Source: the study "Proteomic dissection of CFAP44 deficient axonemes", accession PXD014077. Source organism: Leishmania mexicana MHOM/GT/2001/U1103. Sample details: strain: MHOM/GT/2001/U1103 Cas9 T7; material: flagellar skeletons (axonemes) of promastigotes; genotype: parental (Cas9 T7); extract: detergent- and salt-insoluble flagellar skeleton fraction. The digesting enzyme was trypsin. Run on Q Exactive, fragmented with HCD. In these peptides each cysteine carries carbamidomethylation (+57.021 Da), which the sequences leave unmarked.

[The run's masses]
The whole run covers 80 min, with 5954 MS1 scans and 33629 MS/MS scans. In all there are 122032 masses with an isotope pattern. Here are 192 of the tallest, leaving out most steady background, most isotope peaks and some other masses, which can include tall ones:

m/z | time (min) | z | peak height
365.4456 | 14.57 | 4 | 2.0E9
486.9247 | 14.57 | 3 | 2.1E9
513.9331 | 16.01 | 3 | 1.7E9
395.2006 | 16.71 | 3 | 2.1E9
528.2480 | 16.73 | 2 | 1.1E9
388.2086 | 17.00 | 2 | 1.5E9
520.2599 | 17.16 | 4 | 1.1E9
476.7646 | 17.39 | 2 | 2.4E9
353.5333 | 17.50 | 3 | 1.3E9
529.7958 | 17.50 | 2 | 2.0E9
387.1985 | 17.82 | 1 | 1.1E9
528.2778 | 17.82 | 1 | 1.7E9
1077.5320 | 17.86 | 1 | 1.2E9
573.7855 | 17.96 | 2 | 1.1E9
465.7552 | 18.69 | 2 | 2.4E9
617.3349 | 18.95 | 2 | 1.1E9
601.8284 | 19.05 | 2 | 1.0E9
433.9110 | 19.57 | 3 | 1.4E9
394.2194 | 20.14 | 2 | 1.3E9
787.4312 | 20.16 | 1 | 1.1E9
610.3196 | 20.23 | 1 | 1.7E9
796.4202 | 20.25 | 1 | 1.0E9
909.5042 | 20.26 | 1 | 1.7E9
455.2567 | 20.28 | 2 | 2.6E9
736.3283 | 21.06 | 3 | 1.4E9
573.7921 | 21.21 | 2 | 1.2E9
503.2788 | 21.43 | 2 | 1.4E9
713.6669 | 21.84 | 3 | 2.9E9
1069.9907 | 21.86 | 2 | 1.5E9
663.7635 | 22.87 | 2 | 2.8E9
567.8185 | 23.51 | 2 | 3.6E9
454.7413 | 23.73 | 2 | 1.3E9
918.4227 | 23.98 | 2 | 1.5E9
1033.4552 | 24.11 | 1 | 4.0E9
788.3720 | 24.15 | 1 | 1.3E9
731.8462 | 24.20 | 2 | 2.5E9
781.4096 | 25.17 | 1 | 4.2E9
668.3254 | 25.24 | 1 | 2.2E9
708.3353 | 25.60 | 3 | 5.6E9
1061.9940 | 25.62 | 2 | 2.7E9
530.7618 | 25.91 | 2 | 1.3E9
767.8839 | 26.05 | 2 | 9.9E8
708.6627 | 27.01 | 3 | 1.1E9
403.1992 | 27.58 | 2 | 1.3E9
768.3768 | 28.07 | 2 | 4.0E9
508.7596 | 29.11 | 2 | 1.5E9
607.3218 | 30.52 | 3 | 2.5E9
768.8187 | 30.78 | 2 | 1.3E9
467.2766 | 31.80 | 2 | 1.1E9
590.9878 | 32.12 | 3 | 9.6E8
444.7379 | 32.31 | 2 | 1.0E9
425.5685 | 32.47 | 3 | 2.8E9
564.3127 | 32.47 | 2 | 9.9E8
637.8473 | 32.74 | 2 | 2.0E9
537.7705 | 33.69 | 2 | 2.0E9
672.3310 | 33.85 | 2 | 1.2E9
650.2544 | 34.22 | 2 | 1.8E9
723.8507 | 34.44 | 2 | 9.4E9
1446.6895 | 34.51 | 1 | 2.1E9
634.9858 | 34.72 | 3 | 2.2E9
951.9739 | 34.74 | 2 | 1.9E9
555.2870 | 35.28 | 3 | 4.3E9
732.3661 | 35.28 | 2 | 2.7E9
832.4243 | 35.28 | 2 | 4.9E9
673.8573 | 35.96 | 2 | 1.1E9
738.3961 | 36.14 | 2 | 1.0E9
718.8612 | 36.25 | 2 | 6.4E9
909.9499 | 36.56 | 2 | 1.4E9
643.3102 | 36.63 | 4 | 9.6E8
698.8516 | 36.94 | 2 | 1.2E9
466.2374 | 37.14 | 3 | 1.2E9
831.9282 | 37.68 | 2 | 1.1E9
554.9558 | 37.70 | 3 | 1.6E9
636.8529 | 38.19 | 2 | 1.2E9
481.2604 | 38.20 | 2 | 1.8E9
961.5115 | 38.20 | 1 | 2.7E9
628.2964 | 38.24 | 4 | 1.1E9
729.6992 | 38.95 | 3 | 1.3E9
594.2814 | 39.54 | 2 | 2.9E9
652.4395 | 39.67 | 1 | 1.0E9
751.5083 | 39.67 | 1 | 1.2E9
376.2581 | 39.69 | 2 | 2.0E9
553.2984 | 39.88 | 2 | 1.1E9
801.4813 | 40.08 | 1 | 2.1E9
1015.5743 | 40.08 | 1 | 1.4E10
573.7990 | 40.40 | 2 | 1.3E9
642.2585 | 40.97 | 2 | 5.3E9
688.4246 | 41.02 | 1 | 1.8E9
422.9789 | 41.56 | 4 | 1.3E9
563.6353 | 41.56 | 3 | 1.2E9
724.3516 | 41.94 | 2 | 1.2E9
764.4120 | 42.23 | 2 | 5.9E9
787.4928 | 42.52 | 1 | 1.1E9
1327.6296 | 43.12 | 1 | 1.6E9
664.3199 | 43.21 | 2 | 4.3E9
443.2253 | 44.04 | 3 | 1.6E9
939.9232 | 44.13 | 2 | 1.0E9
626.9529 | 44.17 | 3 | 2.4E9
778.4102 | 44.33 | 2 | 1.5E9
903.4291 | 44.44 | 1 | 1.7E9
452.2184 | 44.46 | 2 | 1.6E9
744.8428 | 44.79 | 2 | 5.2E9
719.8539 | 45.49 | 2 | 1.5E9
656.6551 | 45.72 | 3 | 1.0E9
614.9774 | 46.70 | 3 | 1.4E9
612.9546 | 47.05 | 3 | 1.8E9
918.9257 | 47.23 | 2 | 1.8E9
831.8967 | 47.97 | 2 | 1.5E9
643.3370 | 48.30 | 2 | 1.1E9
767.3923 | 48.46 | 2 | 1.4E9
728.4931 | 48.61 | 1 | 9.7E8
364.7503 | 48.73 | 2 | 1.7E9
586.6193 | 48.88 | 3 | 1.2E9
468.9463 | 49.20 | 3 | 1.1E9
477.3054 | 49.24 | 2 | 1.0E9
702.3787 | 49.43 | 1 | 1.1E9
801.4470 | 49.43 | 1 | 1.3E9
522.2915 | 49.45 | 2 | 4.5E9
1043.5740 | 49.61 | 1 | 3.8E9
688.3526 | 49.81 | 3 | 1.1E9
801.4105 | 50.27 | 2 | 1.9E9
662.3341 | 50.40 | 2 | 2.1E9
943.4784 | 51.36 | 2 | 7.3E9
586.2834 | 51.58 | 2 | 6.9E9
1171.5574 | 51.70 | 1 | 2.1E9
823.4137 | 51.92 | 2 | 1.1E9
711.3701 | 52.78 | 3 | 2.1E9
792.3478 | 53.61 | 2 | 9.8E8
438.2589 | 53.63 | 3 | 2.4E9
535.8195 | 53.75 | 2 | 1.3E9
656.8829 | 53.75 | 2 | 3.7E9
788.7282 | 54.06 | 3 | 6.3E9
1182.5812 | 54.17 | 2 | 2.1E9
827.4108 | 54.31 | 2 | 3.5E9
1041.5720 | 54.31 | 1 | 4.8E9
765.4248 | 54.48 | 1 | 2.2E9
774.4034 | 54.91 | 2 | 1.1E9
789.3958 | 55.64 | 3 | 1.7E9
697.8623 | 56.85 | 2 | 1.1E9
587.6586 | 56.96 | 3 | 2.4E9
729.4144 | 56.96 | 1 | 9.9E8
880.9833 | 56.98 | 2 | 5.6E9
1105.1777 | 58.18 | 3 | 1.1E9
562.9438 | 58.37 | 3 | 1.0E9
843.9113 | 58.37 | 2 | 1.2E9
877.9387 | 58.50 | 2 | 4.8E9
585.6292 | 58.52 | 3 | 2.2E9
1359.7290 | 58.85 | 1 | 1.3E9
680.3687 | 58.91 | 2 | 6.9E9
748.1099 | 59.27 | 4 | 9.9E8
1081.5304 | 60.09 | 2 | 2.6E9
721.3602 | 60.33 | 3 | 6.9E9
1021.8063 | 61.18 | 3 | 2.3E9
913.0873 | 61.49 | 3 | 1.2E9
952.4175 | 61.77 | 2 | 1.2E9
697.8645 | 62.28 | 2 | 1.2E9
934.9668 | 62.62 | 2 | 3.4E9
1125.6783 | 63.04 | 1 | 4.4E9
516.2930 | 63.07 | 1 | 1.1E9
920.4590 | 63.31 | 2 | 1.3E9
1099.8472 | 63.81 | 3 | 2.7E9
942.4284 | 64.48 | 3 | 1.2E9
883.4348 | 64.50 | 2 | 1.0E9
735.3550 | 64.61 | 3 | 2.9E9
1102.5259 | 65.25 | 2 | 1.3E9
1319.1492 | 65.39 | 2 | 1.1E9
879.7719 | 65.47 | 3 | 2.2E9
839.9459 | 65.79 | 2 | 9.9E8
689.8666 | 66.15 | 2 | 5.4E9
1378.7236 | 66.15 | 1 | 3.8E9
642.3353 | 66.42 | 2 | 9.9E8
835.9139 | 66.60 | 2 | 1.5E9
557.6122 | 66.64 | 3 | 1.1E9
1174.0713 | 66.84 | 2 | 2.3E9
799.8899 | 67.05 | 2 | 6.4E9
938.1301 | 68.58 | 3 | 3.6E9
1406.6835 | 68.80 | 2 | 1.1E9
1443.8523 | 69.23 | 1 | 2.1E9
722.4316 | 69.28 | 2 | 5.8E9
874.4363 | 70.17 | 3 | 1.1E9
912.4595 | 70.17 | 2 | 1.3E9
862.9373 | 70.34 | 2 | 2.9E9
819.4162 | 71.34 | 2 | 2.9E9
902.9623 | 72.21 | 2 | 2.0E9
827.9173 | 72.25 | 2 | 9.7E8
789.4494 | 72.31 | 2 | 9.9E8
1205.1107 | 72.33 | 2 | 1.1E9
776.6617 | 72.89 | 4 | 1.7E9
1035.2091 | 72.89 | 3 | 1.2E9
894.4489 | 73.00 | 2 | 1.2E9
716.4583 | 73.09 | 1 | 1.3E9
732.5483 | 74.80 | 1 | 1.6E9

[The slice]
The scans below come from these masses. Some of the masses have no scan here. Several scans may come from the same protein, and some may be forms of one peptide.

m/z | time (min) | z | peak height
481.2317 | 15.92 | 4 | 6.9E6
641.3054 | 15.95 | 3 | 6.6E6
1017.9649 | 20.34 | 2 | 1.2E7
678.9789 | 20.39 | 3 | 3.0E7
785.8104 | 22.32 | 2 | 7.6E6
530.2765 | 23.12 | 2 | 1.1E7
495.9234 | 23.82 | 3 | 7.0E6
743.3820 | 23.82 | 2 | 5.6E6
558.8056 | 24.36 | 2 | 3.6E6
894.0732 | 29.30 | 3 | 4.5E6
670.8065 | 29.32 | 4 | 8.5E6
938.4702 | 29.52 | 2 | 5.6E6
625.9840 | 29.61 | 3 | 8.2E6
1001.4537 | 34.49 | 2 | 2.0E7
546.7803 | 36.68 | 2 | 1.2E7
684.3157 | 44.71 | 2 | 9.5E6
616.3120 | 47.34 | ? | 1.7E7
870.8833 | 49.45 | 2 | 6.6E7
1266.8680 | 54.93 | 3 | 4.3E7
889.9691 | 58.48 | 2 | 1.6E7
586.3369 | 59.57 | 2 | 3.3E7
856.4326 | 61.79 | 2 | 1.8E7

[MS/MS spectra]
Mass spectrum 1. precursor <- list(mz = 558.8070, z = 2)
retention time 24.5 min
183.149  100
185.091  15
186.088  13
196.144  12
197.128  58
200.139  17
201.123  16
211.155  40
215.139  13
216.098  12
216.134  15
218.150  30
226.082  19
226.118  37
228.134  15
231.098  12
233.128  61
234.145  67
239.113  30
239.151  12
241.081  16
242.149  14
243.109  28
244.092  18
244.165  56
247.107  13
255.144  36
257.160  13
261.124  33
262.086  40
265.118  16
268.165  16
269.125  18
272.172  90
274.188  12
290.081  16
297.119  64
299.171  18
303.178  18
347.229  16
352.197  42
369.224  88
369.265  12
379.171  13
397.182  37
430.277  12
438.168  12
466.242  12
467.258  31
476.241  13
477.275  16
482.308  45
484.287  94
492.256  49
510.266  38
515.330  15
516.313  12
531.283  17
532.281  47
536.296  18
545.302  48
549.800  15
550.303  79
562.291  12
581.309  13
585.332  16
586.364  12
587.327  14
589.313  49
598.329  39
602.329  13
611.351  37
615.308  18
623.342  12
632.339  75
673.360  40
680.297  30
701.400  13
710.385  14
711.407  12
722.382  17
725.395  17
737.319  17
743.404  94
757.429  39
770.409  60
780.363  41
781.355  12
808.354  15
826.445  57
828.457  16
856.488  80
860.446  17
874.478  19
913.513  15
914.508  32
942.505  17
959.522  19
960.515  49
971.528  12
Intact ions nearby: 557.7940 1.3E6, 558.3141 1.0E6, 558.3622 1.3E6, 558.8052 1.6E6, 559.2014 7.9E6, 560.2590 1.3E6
Fragment ions:
ion	m/z
y2-H2O	216.134
a2	233.128
y2	234.145
b2	261.124
y3	347.229
y9(2+)	477.275
b5	532.281
prec-H2O(2+)	549.800
y5	585.332
y7-H2O	725.395
y7	743.404
y8	856.488
Match: YPLGTHTISK - 75%
Source protein: Uncharacterized protein (LMXM_33_0710, E9B4P1), if the peptide is right

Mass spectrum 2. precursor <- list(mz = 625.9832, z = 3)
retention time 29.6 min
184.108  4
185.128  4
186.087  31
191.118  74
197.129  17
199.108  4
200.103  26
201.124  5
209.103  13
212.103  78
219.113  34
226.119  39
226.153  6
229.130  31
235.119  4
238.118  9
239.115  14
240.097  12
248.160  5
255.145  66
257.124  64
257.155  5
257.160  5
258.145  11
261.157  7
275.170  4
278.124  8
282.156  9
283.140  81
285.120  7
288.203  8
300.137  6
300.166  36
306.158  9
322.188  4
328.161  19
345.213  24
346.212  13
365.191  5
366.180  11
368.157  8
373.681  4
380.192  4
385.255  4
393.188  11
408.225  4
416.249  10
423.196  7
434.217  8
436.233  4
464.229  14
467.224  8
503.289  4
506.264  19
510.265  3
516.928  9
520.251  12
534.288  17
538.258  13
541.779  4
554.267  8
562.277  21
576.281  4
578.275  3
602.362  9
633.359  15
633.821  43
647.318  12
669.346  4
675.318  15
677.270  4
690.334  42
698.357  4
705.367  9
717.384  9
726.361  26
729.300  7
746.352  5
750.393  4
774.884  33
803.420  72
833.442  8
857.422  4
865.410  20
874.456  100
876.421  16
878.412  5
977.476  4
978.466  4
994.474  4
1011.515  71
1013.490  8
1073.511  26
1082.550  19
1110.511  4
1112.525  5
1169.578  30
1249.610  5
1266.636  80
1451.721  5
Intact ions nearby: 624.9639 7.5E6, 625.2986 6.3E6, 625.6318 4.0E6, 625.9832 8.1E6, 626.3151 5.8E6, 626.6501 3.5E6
Fragment ions:
ion	m/z
AL internal	185.128
GGA internal	186.087
b3	200.103
AH internal	209.103
PGG internal	212.103
GAP internal	226.119
a4	229.130
b4-H2O	239.115
b4	257.124
GAPG internal	283.140
a5	300.166
y2	306.158
HAL internal	322.188
b5	328.161
PGGAP internal	380.192
PSAH internal	393.188
y3	434.217
b7-H2O	464.229
PGGAPS internal	467.224
y8(2+)	506.264
y9(2+)	541.779
y4	562.277
y11(2+)	633.821
y12(2+)	669.346
y5	690.334
y14(2+)	726.361
y15(2+)	774.884
y6	803.420
y7-NH3	857.422
b12	865.410
y7	874.456
y8	1011.515
b14	1073.511
y9	1082.550
y10	1169.578
y11-NH3	1249.610
y11	1266.636
y14	1451.721
Match: GAAGAPGGAPSAHALQQQMR - 99%
Source protein: Ras-related protein rab-5 (LMXM_18_1130, E9ARQ0)
Another precursor seems to contribute: AFANASTHPTPMACAPTK, 3+, precursor 624.96. Ions: b2 219.113, y2 248.160, y3 345.213, y4 416.249, y5 576.281, y6 647.318

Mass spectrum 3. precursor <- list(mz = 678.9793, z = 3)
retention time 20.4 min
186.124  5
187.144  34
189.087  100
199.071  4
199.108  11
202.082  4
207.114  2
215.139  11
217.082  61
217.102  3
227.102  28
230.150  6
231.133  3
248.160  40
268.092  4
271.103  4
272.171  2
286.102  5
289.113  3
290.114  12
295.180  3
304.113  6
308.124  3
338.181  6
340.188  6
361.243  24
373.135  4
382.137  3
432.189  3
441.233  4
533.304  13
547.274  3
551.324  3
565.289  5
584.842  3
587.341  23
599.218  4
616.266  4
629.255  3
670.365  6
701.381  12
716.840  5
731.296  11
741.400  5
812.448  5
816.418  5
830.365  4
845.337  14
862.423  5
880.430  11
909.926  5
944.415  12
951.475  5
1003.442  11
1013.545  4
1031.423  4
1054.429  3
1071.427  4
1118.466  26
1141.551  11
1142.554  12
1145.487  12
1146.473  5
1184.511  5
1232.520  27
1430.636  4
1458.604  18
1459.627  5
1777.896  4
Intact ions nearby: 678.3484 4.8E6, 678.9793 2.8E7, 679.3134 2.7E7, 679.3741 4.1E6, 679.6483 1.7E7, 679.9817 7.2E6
Fragment ions:
ion	m/z
a2	189.087
b2-H2O	199.071
PE-CO internal	199.108
SN internal	202.082
b2	217.082
PE internal	227.102
y2-H2O	230.150
y2-NH3	231.133
y2	248.160
SSN-H2O internal	271.103
b3-H2O	286.102
SSN internal	289.113
b3	304.113
PEL internal	340.188
y3	361.243
b4-H2O	373.135
PELT internal	441.233
y5	587.341
y6	701.381
y7	816.418
y16(2+)	909.926
Match: SESSNVTDRQDDNPELTK - 90%
Source protein: Transmembrane amino acid transporter (LMXM_07_1160, E9ALD5)
Another precursor seems to contribute: TIEAEAAHGTVTR, 2+, precursor 678.35. Ions: b2 215.139, y5 533.304, y6 670.365, y7 741.400, y11 1141.551

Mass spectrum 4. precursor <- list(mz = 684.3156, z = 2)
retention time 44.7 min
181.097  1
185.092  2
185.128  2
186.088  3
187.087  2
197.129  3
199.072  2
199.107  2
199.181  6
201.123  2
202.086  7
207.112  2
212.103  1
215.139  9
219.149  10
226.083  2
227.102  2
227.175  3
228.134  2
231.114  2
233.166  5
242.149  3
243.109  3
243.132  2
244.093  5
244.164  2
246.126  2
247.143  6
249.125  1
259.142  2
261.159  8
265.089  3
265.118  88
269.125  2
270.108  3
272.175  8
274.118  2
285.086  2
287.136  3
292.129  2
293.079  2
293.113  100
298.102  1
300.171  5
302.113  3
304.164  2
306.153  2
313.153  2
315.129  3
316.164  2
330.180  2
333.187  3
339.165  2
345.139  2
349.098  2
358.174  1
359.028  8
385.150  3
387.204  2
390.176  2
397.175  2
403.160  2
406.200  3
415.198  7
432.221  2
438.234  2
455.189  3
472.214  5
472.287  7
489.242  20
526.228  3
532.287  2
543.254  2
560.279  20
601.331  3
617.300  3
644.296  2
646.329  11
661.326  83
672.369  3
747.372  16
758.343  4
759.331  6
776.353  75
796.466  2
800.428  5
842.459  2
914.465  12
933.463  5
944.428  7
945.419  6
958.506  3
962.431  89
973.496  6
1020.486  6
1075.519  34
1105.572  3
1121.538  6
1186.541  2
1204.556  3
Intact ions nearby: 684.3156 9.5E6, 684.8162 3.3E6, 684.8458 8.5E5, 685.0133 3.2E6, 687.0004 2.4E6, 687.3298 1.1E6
Fragment ions:
ion	m/z
GQ internal	186.088
EI-CO internal	215.139
EI internal	243.132
a2	265.118
IW-CO internal	272.175
WD-CO internal	274.118
y2-NH3	287.136
b2	293.113
IW internal	300.171
WD internal	302.113
y2	304.164
GQE internal	315.129
DTAG internal	345.139
TAGQ internal	358.174
WDT-H2O internal	385.150
WDT internal	403.160
b3	406.200
y3-NH3	415.198
y3	432.221
y4-NH3	472.214
y4	489.242
y5-NH3	543.254
y5	560.279
y6-NH3	644.296
y6	661.326
y7-H2O	758.343
y7-NH3	759.331
y7	776.353
y8-H2O	944.428
y8-NH3	945.419
y8	962.431
y9	1075.519
y10-H2O	1186.541
y10	1204.556
Match: YEIWDTAGQER - 99%
Source protein: Ras-related protein rab-5 (LMXM_18_1130, E9ARQ0)

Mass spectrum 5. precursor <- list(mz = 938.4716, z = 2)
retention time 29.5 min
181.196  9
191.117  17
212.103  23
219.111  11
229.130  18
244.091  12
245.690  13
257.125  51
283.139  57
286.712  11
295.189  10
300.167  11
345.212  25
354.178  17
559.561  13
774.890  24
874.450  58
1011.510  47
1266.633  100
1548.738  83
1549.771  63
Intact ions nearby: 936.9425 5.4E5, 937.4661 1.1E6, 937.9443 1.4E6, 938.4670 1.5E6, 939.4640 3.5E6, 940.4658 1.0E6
Same neutral mass as scan 2, in a different charge state and at about the same time. The peaks in common include scan 2's b4, y7, y8, y11 and y15(2+).
Fragment ions:
ion	m/z
PGG internal	212.103
a4	229.130
b4	257.125
GAPG internal	283.139
y15(2+)	774.890
y7	874.450
y8	1011.510
y11	1266.633
Match: GAAGAPGGAPSAHALQQQMR - 90%
Source protein: Ras-related protein rab-5 (LMXM_18_1130, E9ARQ0)

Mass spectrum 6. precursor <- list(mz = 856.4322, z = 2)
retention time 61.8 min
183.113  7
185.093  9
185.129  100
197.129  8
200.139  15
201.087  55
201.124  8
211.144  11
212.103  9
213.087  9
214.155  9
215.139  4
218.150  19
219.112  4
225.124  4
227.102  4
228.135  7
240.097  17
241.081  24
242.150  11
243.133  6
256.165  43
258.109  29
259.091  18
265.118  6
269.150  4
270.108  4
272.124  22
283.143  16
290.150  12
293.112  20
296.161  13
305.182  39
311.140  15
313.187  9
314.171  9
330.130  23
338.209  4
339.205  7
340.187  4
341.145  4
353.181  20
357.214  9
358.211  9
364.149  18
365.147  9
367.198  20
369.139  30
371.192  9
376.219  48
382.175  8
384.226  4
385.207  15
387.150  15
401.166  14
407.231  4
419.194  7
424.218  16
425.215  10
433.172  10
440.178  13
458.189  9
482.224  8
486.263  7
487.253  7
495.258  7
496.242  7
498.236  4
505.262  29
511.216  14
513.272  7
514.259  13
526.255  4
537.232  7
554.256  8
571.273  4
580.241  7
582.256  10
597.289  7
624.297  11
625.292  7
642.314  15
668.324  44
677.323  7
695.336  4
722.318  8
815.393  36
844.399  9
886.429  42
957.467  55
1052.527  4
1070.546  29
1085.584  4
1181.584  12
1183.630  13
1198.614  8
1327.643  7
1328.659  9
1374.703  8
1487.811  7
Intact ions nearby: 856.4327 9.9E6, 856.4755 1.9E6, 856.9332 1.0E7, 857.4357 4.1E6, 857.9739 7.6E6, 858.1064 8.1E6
Fragment ions:
ion	m/z
b2	185.129
y2-H2O	200.139
AE internal	201.087
y2-NH3	201.124
QL-CO internal	214.155
y2	218.150
AF internal	219.112
EQ-H2O internal	240.097
EE-H2O internal	241.081
QL internal	242.150
b3	256.165
EQ internal	258.109
EE internal	259.091
YE-CO internal	265.118
AAE internal	272.124
FY-CO internal	283.143
AAF internal	290.150
YE internal	293.112
y3	305.182
FY internal	311.140
QLA internal	313.187
AEE internal	330.130
EQL-H2O internal	353.181
a4	357.214
y4-H2O	358.211
YEA internal	364.149
b4-H2O	367.198
EEQ-H2O internal	369.139
EQL internal	371.192
y4	376.219
AFY internal	382.175
QLAA internal	384.226
b4	385.207
EEQ internal	387.150
AAEE internal	401.166
FYE internal	440.178
AEEQ internal	458.189
y5-H2O	487.253
b5-H2O	496.242
y5	505.262
AFYE internal	511.216
b6-H2O	624.297
b6	642.314
y6	668.324
y7	815.393
y8	886.429
y9	957.467
y10	1070.546
y11-NH3	1181.584
y11	1198.614
y12	1327.643
Match: LAAEEQLAAFYEASAK - 99%
Source protein: Ras-related protein rab-5 (LMXM_18_1130, E9ARQ0)

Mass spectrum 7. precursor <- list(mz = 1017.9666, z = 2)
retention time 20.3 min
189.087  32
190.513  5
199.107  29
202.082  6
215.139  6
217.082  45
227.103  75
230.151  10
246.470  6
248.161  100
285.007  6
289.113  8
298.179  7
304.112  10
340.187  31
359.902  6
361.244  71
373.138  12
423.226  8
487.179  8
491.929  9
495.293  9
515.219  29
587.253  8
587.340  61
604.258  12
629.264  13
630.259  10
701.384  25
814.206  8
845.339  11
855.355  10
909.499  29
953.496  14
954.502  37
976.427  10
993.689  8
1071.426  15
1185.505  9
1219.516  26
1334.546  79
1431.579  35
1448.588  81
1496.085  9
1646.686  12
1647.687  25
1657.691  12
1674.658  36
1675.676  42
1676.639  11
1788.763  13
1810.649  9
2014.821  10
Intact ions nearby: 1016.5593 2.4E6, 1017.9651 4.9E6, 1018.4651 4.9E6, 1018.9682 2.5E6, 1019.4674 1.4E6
Same neutral mass as scan 3, at another charge and at about the same time. The peaks in common include scan 3's b2, b3, y2, y3, y5 and y6.
Fragment ions:
ion	m/z
a2	189.087
PE-CO internal	199.107
SN internal	202.082
LT internal	215.139
b2	217.082
PE internal	227.103
y2-H2O	230.151
y2	248.161
SSN internal	289.113
b3	304.112
PEL internal	340.187
y3	361.244
b4-H2O	373.138
b5-H2O	487.179
DRQD internal	515.219
y5	587.340
b6	604.258
y6	701.384
b9	976.427
b11	1219.516
b12	1334.546
b13	1448.588
Match: SESSNVTDRQDDNPELTK - 99%
Source protein: Transmembrane amino acid transporter (LMXM_07_1160, E9ALD5)

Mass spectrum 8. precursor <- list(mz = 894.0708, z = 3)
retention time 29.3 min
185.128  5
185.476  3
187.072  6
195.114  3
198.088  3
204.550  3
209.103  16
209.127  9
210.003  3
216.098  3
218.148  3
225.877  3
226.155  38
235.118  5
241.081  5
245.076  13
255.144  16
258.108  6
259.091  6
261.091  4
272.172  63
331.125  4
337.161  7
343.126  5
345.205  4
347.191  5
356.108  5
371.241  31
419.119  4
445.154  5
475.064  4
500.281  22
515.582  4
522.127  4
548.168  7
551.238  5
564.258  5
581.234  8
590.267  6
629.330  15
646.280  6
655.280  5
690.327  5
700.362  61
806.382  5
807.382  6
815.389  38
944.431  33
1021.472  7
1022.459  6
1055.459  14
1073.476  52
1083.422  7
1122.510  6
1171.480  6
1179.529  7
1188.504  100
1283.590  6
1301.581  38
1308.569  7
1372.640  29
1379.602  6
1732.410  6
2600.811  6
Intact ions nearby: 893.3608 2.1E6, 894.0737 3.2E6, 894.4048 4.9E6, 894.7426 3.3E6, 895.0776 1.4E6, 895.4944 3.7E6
Fragment ions:
ion	m/z
AL internal	185.128
GE internal	187.072
TN-H2O internal	198.088
HA internal	209.103
b2-NH3	209.127
TN internal	216.098
b2	226.155
PH internal	235.118
EE-H2O internal	241.081
ED internal	245.076
y2-NH3	255.144
GAE internal	258.108
EE internal	259.091
y2	272.172
DTN internal	331.125
HAGA internal	337.161
b3-H2O	345.205
y3	371.241
EEDA internal	445.154
y4	500.281
b12(2+)	590.267
y5	629.330
b13-NH3(2+)	646.280
b14(2+)	690.327
y6	700.362
b8	806.382
y7	815.389
y8	944.431
b10	1021.472
y9-H2O	1055.459
y9	1073.476
b11	1122.510
y10-NH3	1171.480
b12	1179.529
y10	1188.504
y11-H2O	1283.590
y11	1301.581
b13	1308.569
y12	1372.640
b14	1379.602
Match: KPHAGAEDTNTGEALDEEDAEEVPR - 99%
Source protein: Transmembrane amino acid transporter (LMXM_07_1160, E9ALD5)

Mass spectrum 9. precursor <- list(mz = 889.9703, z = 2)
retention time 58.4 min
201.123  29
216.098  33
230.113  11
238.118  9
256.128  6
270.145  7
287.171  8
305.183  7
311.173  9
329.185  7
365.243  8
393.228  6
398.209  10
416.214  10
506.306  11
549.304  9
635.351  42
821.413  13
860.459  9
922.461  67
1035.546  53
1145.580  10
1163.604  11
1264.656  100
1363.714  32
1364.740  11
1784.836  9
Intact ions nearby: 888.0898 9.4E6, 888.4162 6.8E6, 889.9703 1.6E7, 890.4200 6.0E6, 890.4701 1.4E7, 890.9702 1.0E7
Fragment ions:
ion	m/z
b2	201.123
SQ internal	216.098
TQ internal	230.113
b3-H2O	270.145
y3	393.228
b4	416.214
y4	506.306
y5	635.351
y7	821.413
y8	922.461
y9	1035.546
y10	1163.604
y11	1264.656
y12	1363.714
Match: LSSQVTQITADELAFR - 99%
Source protein: Uncharacterized protein (LMXM_33_0710, E9B4P1)

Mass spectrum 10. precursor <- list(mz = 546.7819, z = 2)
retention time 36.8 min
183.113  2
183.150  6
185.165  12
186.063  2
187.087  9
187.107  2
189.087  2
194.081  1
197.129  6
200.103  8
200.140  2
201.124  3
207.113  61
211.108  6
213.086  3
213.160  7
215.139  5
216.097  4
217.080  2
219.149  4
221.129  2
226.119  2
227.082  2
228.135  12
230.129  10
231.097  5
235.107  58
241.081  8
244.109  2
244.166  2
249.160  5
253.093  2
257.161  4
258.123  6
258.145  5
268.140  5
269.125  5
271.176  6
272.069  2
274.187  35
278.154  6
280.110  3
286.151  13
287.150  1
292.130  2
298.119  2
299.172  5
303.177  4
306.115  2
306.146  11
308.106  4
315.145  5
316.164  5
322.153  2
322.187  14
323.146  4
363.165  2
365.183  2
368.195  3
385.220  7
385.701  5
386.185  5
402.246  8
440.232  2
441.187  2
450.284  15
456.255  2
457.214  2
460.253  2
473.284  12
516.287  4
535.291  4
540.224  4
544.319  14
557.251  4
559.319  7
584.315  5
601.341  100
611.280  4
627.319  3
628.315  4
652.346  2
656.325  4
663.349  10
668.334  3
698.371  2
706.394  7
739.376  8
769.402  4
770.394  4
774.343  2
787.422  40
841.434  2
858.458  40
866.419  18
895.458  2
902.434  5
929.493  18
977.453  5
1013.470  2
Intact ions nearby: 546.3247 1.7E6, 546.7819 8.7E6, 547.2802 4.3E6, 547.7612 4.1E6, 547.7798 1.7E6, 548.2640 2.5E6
Fragment ions:
ion	m/z
GAA internal	200.103
VQ-CO internal	200.140
a2	207.113
VQ internal	228.135
AW-CO internal	230.129
b2	235.107
WG internal	244.109
AW internal	258.123
y2-NH3	286.151
AVQ internal	299.172
y2	303.177
b3	306.146
AWG internal	315.145
y3-NH3	385.220
y7-NH3(2+)	385.701
AAWG internal	386.185
y3	402.246
y4-NH3	456.255
y4	473.284
y5	544.319
y6-NH3	584.315
y6	601.341
y7-NH3	770.394
y7	787.422
y8-NH3	841.434
y8	858.458
y9	929.493
Match: YAAWGAAVQR - 99%
Source protein: Uncharacterized protein (LMXM_33_0710, E9B4P1)

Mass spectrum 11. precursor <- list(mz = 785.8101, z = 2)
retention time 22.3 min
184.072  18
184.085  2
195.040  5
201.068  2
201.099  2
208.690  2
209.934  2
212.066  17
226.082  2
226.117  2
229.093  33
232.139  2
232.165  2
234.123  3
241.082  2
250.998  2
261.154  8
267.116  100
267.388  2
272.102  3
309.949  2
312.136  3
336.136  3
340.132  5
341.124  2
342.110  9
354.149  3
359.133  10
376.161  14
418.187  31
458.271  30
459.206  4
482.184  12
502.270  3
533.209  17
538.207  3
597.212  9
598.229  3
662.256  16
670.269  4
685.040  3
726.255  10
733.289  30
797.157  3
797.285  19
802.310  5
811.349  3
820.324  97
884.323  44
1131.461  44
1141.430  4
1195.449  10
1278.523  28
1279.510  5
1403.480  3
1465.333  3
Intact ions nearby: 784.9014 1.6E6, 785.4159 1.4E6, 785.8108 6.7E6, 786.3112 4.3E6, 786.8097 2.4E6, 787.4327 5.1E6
Fragment ions:
ion	m/z
b6-NH3	670.269
y6	726.255
y7	797.285
y8	884.323
Match: VEQSNESAAQSTCC - 60%
Source protein: Ras-related protein rab-5 (LMXM_18_1130, E9ARQ0), if the peptide is right

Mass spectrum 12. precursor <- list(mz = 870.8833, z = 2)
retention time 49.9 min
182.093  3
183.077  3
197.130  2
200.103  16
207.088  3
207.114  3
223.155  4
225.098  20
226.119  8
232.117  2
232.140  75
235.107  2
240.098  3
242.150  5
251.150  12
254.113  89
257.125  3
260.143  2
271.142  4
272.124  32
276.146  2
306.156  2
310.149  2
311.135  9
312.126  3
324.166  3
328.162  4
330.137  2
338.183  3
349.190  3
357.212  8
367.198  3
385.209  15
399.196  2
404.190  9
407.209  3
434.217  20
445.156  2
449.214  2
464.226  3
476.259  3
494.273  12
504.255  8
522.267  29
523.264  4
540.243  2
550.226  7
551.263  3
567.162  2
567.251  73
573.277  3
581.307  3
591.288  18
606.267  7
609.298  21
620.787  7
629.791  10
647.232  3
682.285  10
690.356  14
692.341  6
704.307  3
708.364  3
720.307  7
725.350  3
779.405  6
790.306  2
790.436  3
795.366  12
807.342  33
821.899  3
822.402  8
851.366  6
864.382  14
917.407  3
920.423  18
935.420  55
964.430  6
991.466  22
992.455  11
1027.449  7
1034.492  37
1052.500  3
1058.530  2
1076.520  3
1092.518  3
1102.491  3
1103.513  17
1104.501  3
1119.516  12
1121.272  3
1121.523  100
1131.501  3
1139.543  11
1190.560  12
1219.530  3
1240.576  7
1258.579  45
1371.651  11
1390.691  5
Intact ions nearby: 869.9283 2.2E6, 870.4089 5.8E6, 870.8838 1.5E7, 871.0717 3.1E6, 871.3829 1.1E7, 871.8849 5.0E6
Fragment ions: -
Match: no confident match

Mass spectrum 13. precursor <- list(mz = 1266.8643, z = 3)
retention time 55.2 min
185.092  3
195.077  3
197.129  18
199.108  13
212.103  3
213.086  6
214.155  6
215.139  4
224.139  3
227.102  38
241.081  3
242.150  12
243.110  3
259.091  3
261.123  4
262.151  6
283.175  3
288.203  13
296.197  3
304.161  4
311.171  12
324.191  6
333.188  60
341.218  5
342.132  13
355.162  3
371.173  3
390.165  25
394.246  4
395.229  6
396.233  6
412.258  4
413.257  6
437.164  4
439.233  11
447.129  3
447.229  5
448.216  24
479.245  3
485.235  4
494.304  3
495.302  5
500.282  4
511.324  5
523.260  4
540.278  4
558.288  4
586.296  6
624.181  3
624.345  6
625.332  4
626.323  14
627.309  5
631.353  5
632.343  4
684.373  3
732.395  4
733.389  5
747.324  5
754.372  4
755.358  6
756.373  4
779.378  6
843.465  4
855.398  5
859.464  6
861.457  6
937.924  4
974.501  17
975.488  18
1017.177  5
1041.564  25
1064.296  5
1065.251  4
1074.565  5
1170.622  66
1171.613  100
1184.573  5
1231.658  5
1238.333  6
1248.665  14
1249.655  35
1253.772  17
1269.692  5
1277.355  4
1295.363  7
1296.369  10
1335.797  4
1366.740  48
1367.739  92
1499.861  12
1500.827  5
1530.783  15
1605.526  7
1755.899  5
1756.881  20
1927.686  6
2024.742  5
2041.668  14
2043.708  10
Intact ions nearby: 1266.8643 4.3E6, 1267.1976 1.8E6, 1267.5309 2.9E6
Fragment ions: -
Match: unknown

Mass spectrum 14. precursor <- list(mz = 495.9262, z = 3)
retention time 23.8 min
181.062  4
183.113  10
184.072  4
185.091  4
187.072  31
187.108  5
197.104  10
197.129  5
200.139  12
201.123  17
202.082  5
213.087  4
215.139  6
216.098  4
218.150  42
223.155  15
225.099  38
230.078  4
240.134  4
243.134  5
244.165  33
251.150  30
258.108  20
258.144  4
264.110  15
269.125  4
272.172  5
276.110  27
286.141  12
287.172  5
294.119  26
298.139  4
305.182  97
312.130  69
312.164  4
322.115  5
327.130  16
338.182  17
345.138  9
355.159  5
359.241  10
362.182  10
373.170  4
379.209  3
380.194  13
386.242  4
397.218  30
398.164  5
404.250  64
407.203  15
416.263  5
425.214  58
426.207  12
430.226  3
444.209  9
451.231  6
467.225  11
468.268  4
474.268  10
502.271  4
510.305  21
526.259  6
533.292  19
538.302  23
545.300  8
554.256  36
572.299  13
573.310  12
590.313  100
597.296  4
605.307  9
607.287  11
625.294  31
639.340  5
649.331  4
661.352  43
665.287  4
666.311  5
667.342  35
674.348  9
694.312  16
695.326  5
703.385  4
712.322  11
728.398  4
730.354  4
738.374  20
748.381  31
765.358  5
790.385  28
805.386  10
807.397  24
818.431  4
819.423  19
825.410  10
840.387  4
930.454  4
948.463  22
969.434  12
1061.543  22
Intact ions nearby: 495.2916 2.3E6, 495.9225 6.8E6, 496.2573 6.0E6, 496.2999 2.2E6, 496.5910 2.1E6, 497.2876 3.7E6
Fragment ions:
ion	m/z
b2-H2O	183.113
GE internal	187.072
VS internal	187.108
SH-CO internal	197.104
y2-H2O	200.139
b2	201.123
LE-CO internal	215.139
SAG internal	216.098
y2	218.150
HL-CO internal	223.155
SH internal	225.099
LE internal	243.134
HL internal	251.150
AGE internal	258.108
y5-H2O(2+)	258.144
GEV internal	286.141
y3-H2O	287.172
SSH-H2O internal	294.119
y3	305.182
SSH internal	312.130
SHL internal	338.182
SAGE internal	345.138
HLE-H2O internal	362.182
GEVS internal	373.170
HLE internal	380.194
y4-H2O	386.242
a4	397.218
y4	404.250
b4-H2O	407.203
b4	425.214
HLEA internal	451.231
SHLE internal	467.225
a5	510.305
y5	533.292
b5	538.302
y6-H2O	572.299
y6	590.313
b6-H2O	649.331
y7	661.352
b6	667.342
b7	738.374
y8	748.381
b8-H2O	807.397
y9	819.423
b8	825.410
y10-H2O	930.454
y10	948.463
y11	1061.543
Match: LSSHLEASAGEVSAK - 90%
Source protein: Uncharacterized protein (LMXM_33_0710, E9B4P1)

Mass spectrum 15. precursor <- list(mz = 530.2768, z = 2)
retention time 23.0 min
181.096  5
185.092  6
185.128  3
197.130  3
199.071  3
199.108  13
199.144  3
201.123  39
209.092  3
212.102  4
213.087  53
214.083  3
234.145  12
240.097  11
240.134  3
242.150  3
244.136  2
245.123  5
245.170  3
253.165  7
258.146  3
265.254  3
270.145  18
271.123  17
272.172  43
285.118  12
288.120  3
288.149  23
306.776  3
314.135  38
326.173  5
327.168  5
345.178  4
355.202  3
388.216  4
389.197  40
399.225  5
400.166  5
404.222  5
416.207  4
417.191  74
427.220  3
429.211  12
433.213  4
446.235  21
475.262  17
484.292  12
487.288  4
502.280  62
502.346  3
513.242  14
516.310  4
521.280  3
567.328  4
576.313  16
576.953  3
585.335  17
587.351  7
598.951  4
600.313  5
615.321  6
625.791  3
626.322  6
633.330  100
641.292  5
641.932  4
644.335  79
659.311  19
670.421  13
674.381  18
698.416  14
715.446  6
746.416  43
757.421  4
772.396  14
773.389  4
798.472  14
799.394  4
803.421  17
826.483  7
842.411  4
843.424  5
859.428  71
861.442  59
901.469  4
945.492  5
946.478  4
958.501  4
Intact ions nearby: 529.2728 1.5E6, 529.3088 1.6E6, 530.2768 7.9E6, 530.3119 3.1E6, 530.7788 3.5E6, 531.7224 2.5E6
Fragment ions:
ion	m/z
b2-H2O	181.096
b2	199.108
y2-NH3	245.123
b3	314.135
PDI internal	326.173
a4	399.225
y4	404.222
b4	427.220
y5	475.262
y6	576.313
y7-H2O	615.321
y7	633.330
y8	746.416
y9-H2O	843.424
y9	861.442
y10	958.501
Match: TPDIGTAAASR - 99%
Source protein: PDZ domain-containing protein (LMXM_36_0400, E9ASF7)

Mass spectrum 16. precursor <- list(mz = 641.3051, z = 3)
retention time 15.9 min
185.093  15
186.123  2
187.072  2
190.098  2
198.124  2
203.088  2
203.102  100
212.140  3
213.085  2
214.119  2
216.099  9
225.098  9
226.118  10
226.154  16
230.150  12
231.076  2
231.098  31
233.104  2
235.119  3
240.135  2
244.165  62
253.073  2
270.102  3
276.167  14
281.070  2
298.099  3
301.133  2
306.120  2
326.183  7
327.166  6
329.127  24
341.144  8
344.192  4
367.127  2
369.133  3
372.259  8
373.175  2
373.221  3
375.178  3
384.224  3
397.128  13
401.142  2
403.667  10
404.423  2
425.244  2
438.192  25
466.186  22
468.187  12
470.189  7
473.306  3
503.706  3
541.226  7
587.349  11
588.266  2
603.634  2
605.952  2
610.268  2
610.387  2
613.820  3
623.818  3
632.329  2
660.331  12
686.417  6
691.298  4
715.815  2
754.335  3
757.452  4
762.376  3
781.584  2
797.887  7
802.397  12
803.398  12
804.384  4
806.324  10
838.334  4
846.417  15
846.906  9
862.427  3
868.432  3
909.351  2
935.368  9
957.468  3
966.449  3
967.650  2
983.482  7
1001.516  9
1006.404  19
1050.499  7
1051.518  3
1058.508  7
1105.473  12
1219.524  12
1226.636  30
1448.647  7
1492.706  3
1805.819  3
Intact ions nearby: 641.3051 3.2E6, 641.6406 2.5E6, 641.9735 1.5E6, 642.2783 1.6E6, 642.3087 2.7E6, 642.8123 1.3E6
Fragment ions:
ion	m/z
a2	203.102
b2-H2O	213.085
y2-H2O	226.154
b2	231.098
y2	244.165
NTK-H2O internal	326.183
PAC internal	329.127
PQD internal	341.144
NTK internal	344.192
ACH internal	369.133
y3	372.259
PACH internal	466.186
PQDE internal	470.189
y4	473.306
PQDEA internal	541.226
y5	587.349
y11(2+)	613.820
y6	686.417
PACHPQ internal	691.298
y7	757.452
y13(2+)	762.376
y14(2+)	797.887
y15(2+)	846.417
y9	1001.516
y11	1226.636
Match: TEPACHPQDEAVNTKPK - 99%
Source protein: Transmembrane amino acid transporter (LMXM_07_1160, E9ALD5)

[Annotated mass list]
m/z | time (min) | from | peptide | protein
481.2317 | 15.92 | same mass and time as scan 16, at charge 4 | TEPACHPQDEAVNTKPK | Transmembrane amino acid transporter (E9ALD5)
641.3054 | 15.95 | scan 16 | TEPACHPQDEAVNTKPK | Transmembrane amino acid transporter (E9ALD5)
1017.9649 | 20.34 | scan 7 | SESSNVTDRQDDNPELTK | Transmembrane amino acid transporter (E9ALD5)
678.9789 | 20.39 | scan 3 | SESSNVTDRQDDNPELTK | Transmembrane amino acid transporter (E9ALD5)
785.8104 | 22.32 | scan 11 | VEQSNESAAQSTCC (uncertain) | Ras-related protein rab-5 (E9ARQ0), if the peptide is right
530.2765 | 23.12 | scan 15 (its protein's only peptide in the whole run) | TPDIGTAAASR | PDZ domain-containing protein (E9ASF7) (rests on one peptide)
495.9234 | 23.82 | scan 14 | LSSHLEASAGEVSAK | Uncharacterized protein (E9B4P1)
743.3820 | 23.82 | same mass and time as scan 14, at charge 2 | LSSHLEASAGEVSAK | Uncharacterized protein (E9B4P1)
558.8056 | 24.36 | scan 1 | YPLGTHTISK (uncertain) | Uncharacterized protein (E9B4P1), if the peptide is right
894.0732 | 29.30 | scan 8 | KPHAGAEDTNTGEALDEEDAEEVPR | Transmembrane amino acid transporter (E9ALD5)
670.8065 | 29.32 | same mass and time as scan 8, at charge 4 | KPHAGAEDTNTGEALDEEDAEEVPR | Transmembrane amino acid transporter (E9ALD5)
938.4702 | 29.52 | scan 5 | GAAGAPGGAPSAHALQQQMR | Ras-related protein rab-5 (E9ARQ0)
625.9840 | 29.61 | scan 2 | GAAGAPGGAPSAHALQQQMR | Ras-related protein rab-5 (E9ARQ0)
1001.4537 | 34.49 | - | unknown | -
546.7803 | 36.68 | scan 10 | YAAWGAAVQR | Uncharacterized protein (E9B4P1)
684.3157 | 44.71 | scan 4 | YEIWDTAGQER | Ras-related protein rab-5 (E9ARQ0)
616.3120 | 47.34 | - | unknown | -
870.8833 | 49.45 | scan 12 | unknown | -
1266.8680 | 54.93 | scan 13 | unknown | -
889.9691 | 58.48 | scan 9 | LSSQVTQITADELAFR | Uncharacterized protein (E9B4P1)
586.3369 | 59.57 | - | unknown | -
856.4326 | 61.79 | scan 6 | LAAEEQLAAFYEASAK | Ras-related protein rab-5 (E9ARQ0)

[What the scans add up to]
- Scans 2, 4, 5 and 6: 3 peptides of Ras-related protein rab-5 (LMXM_18_1130, E9ARQ0). These scans cover residues 62-81, 85-95 and 165-180 of its 236 residues. Scan 11 may belong here too.
- Scans 3, 7, 8 and 16: 3 peptides of Transmembrane amino acid transporter (LMXM_07_1160, E9ALD5). These scans cover residues 18-77 of its 491 residues.
- Scans 9, 10 and 14: 3 peptides of Uncharacterized protein (LMXM_33_0710, E9B4P1). These scans cover residues 33-47, 112-127 and 188-197 of its 769 residues. Scan 1 may belong here too.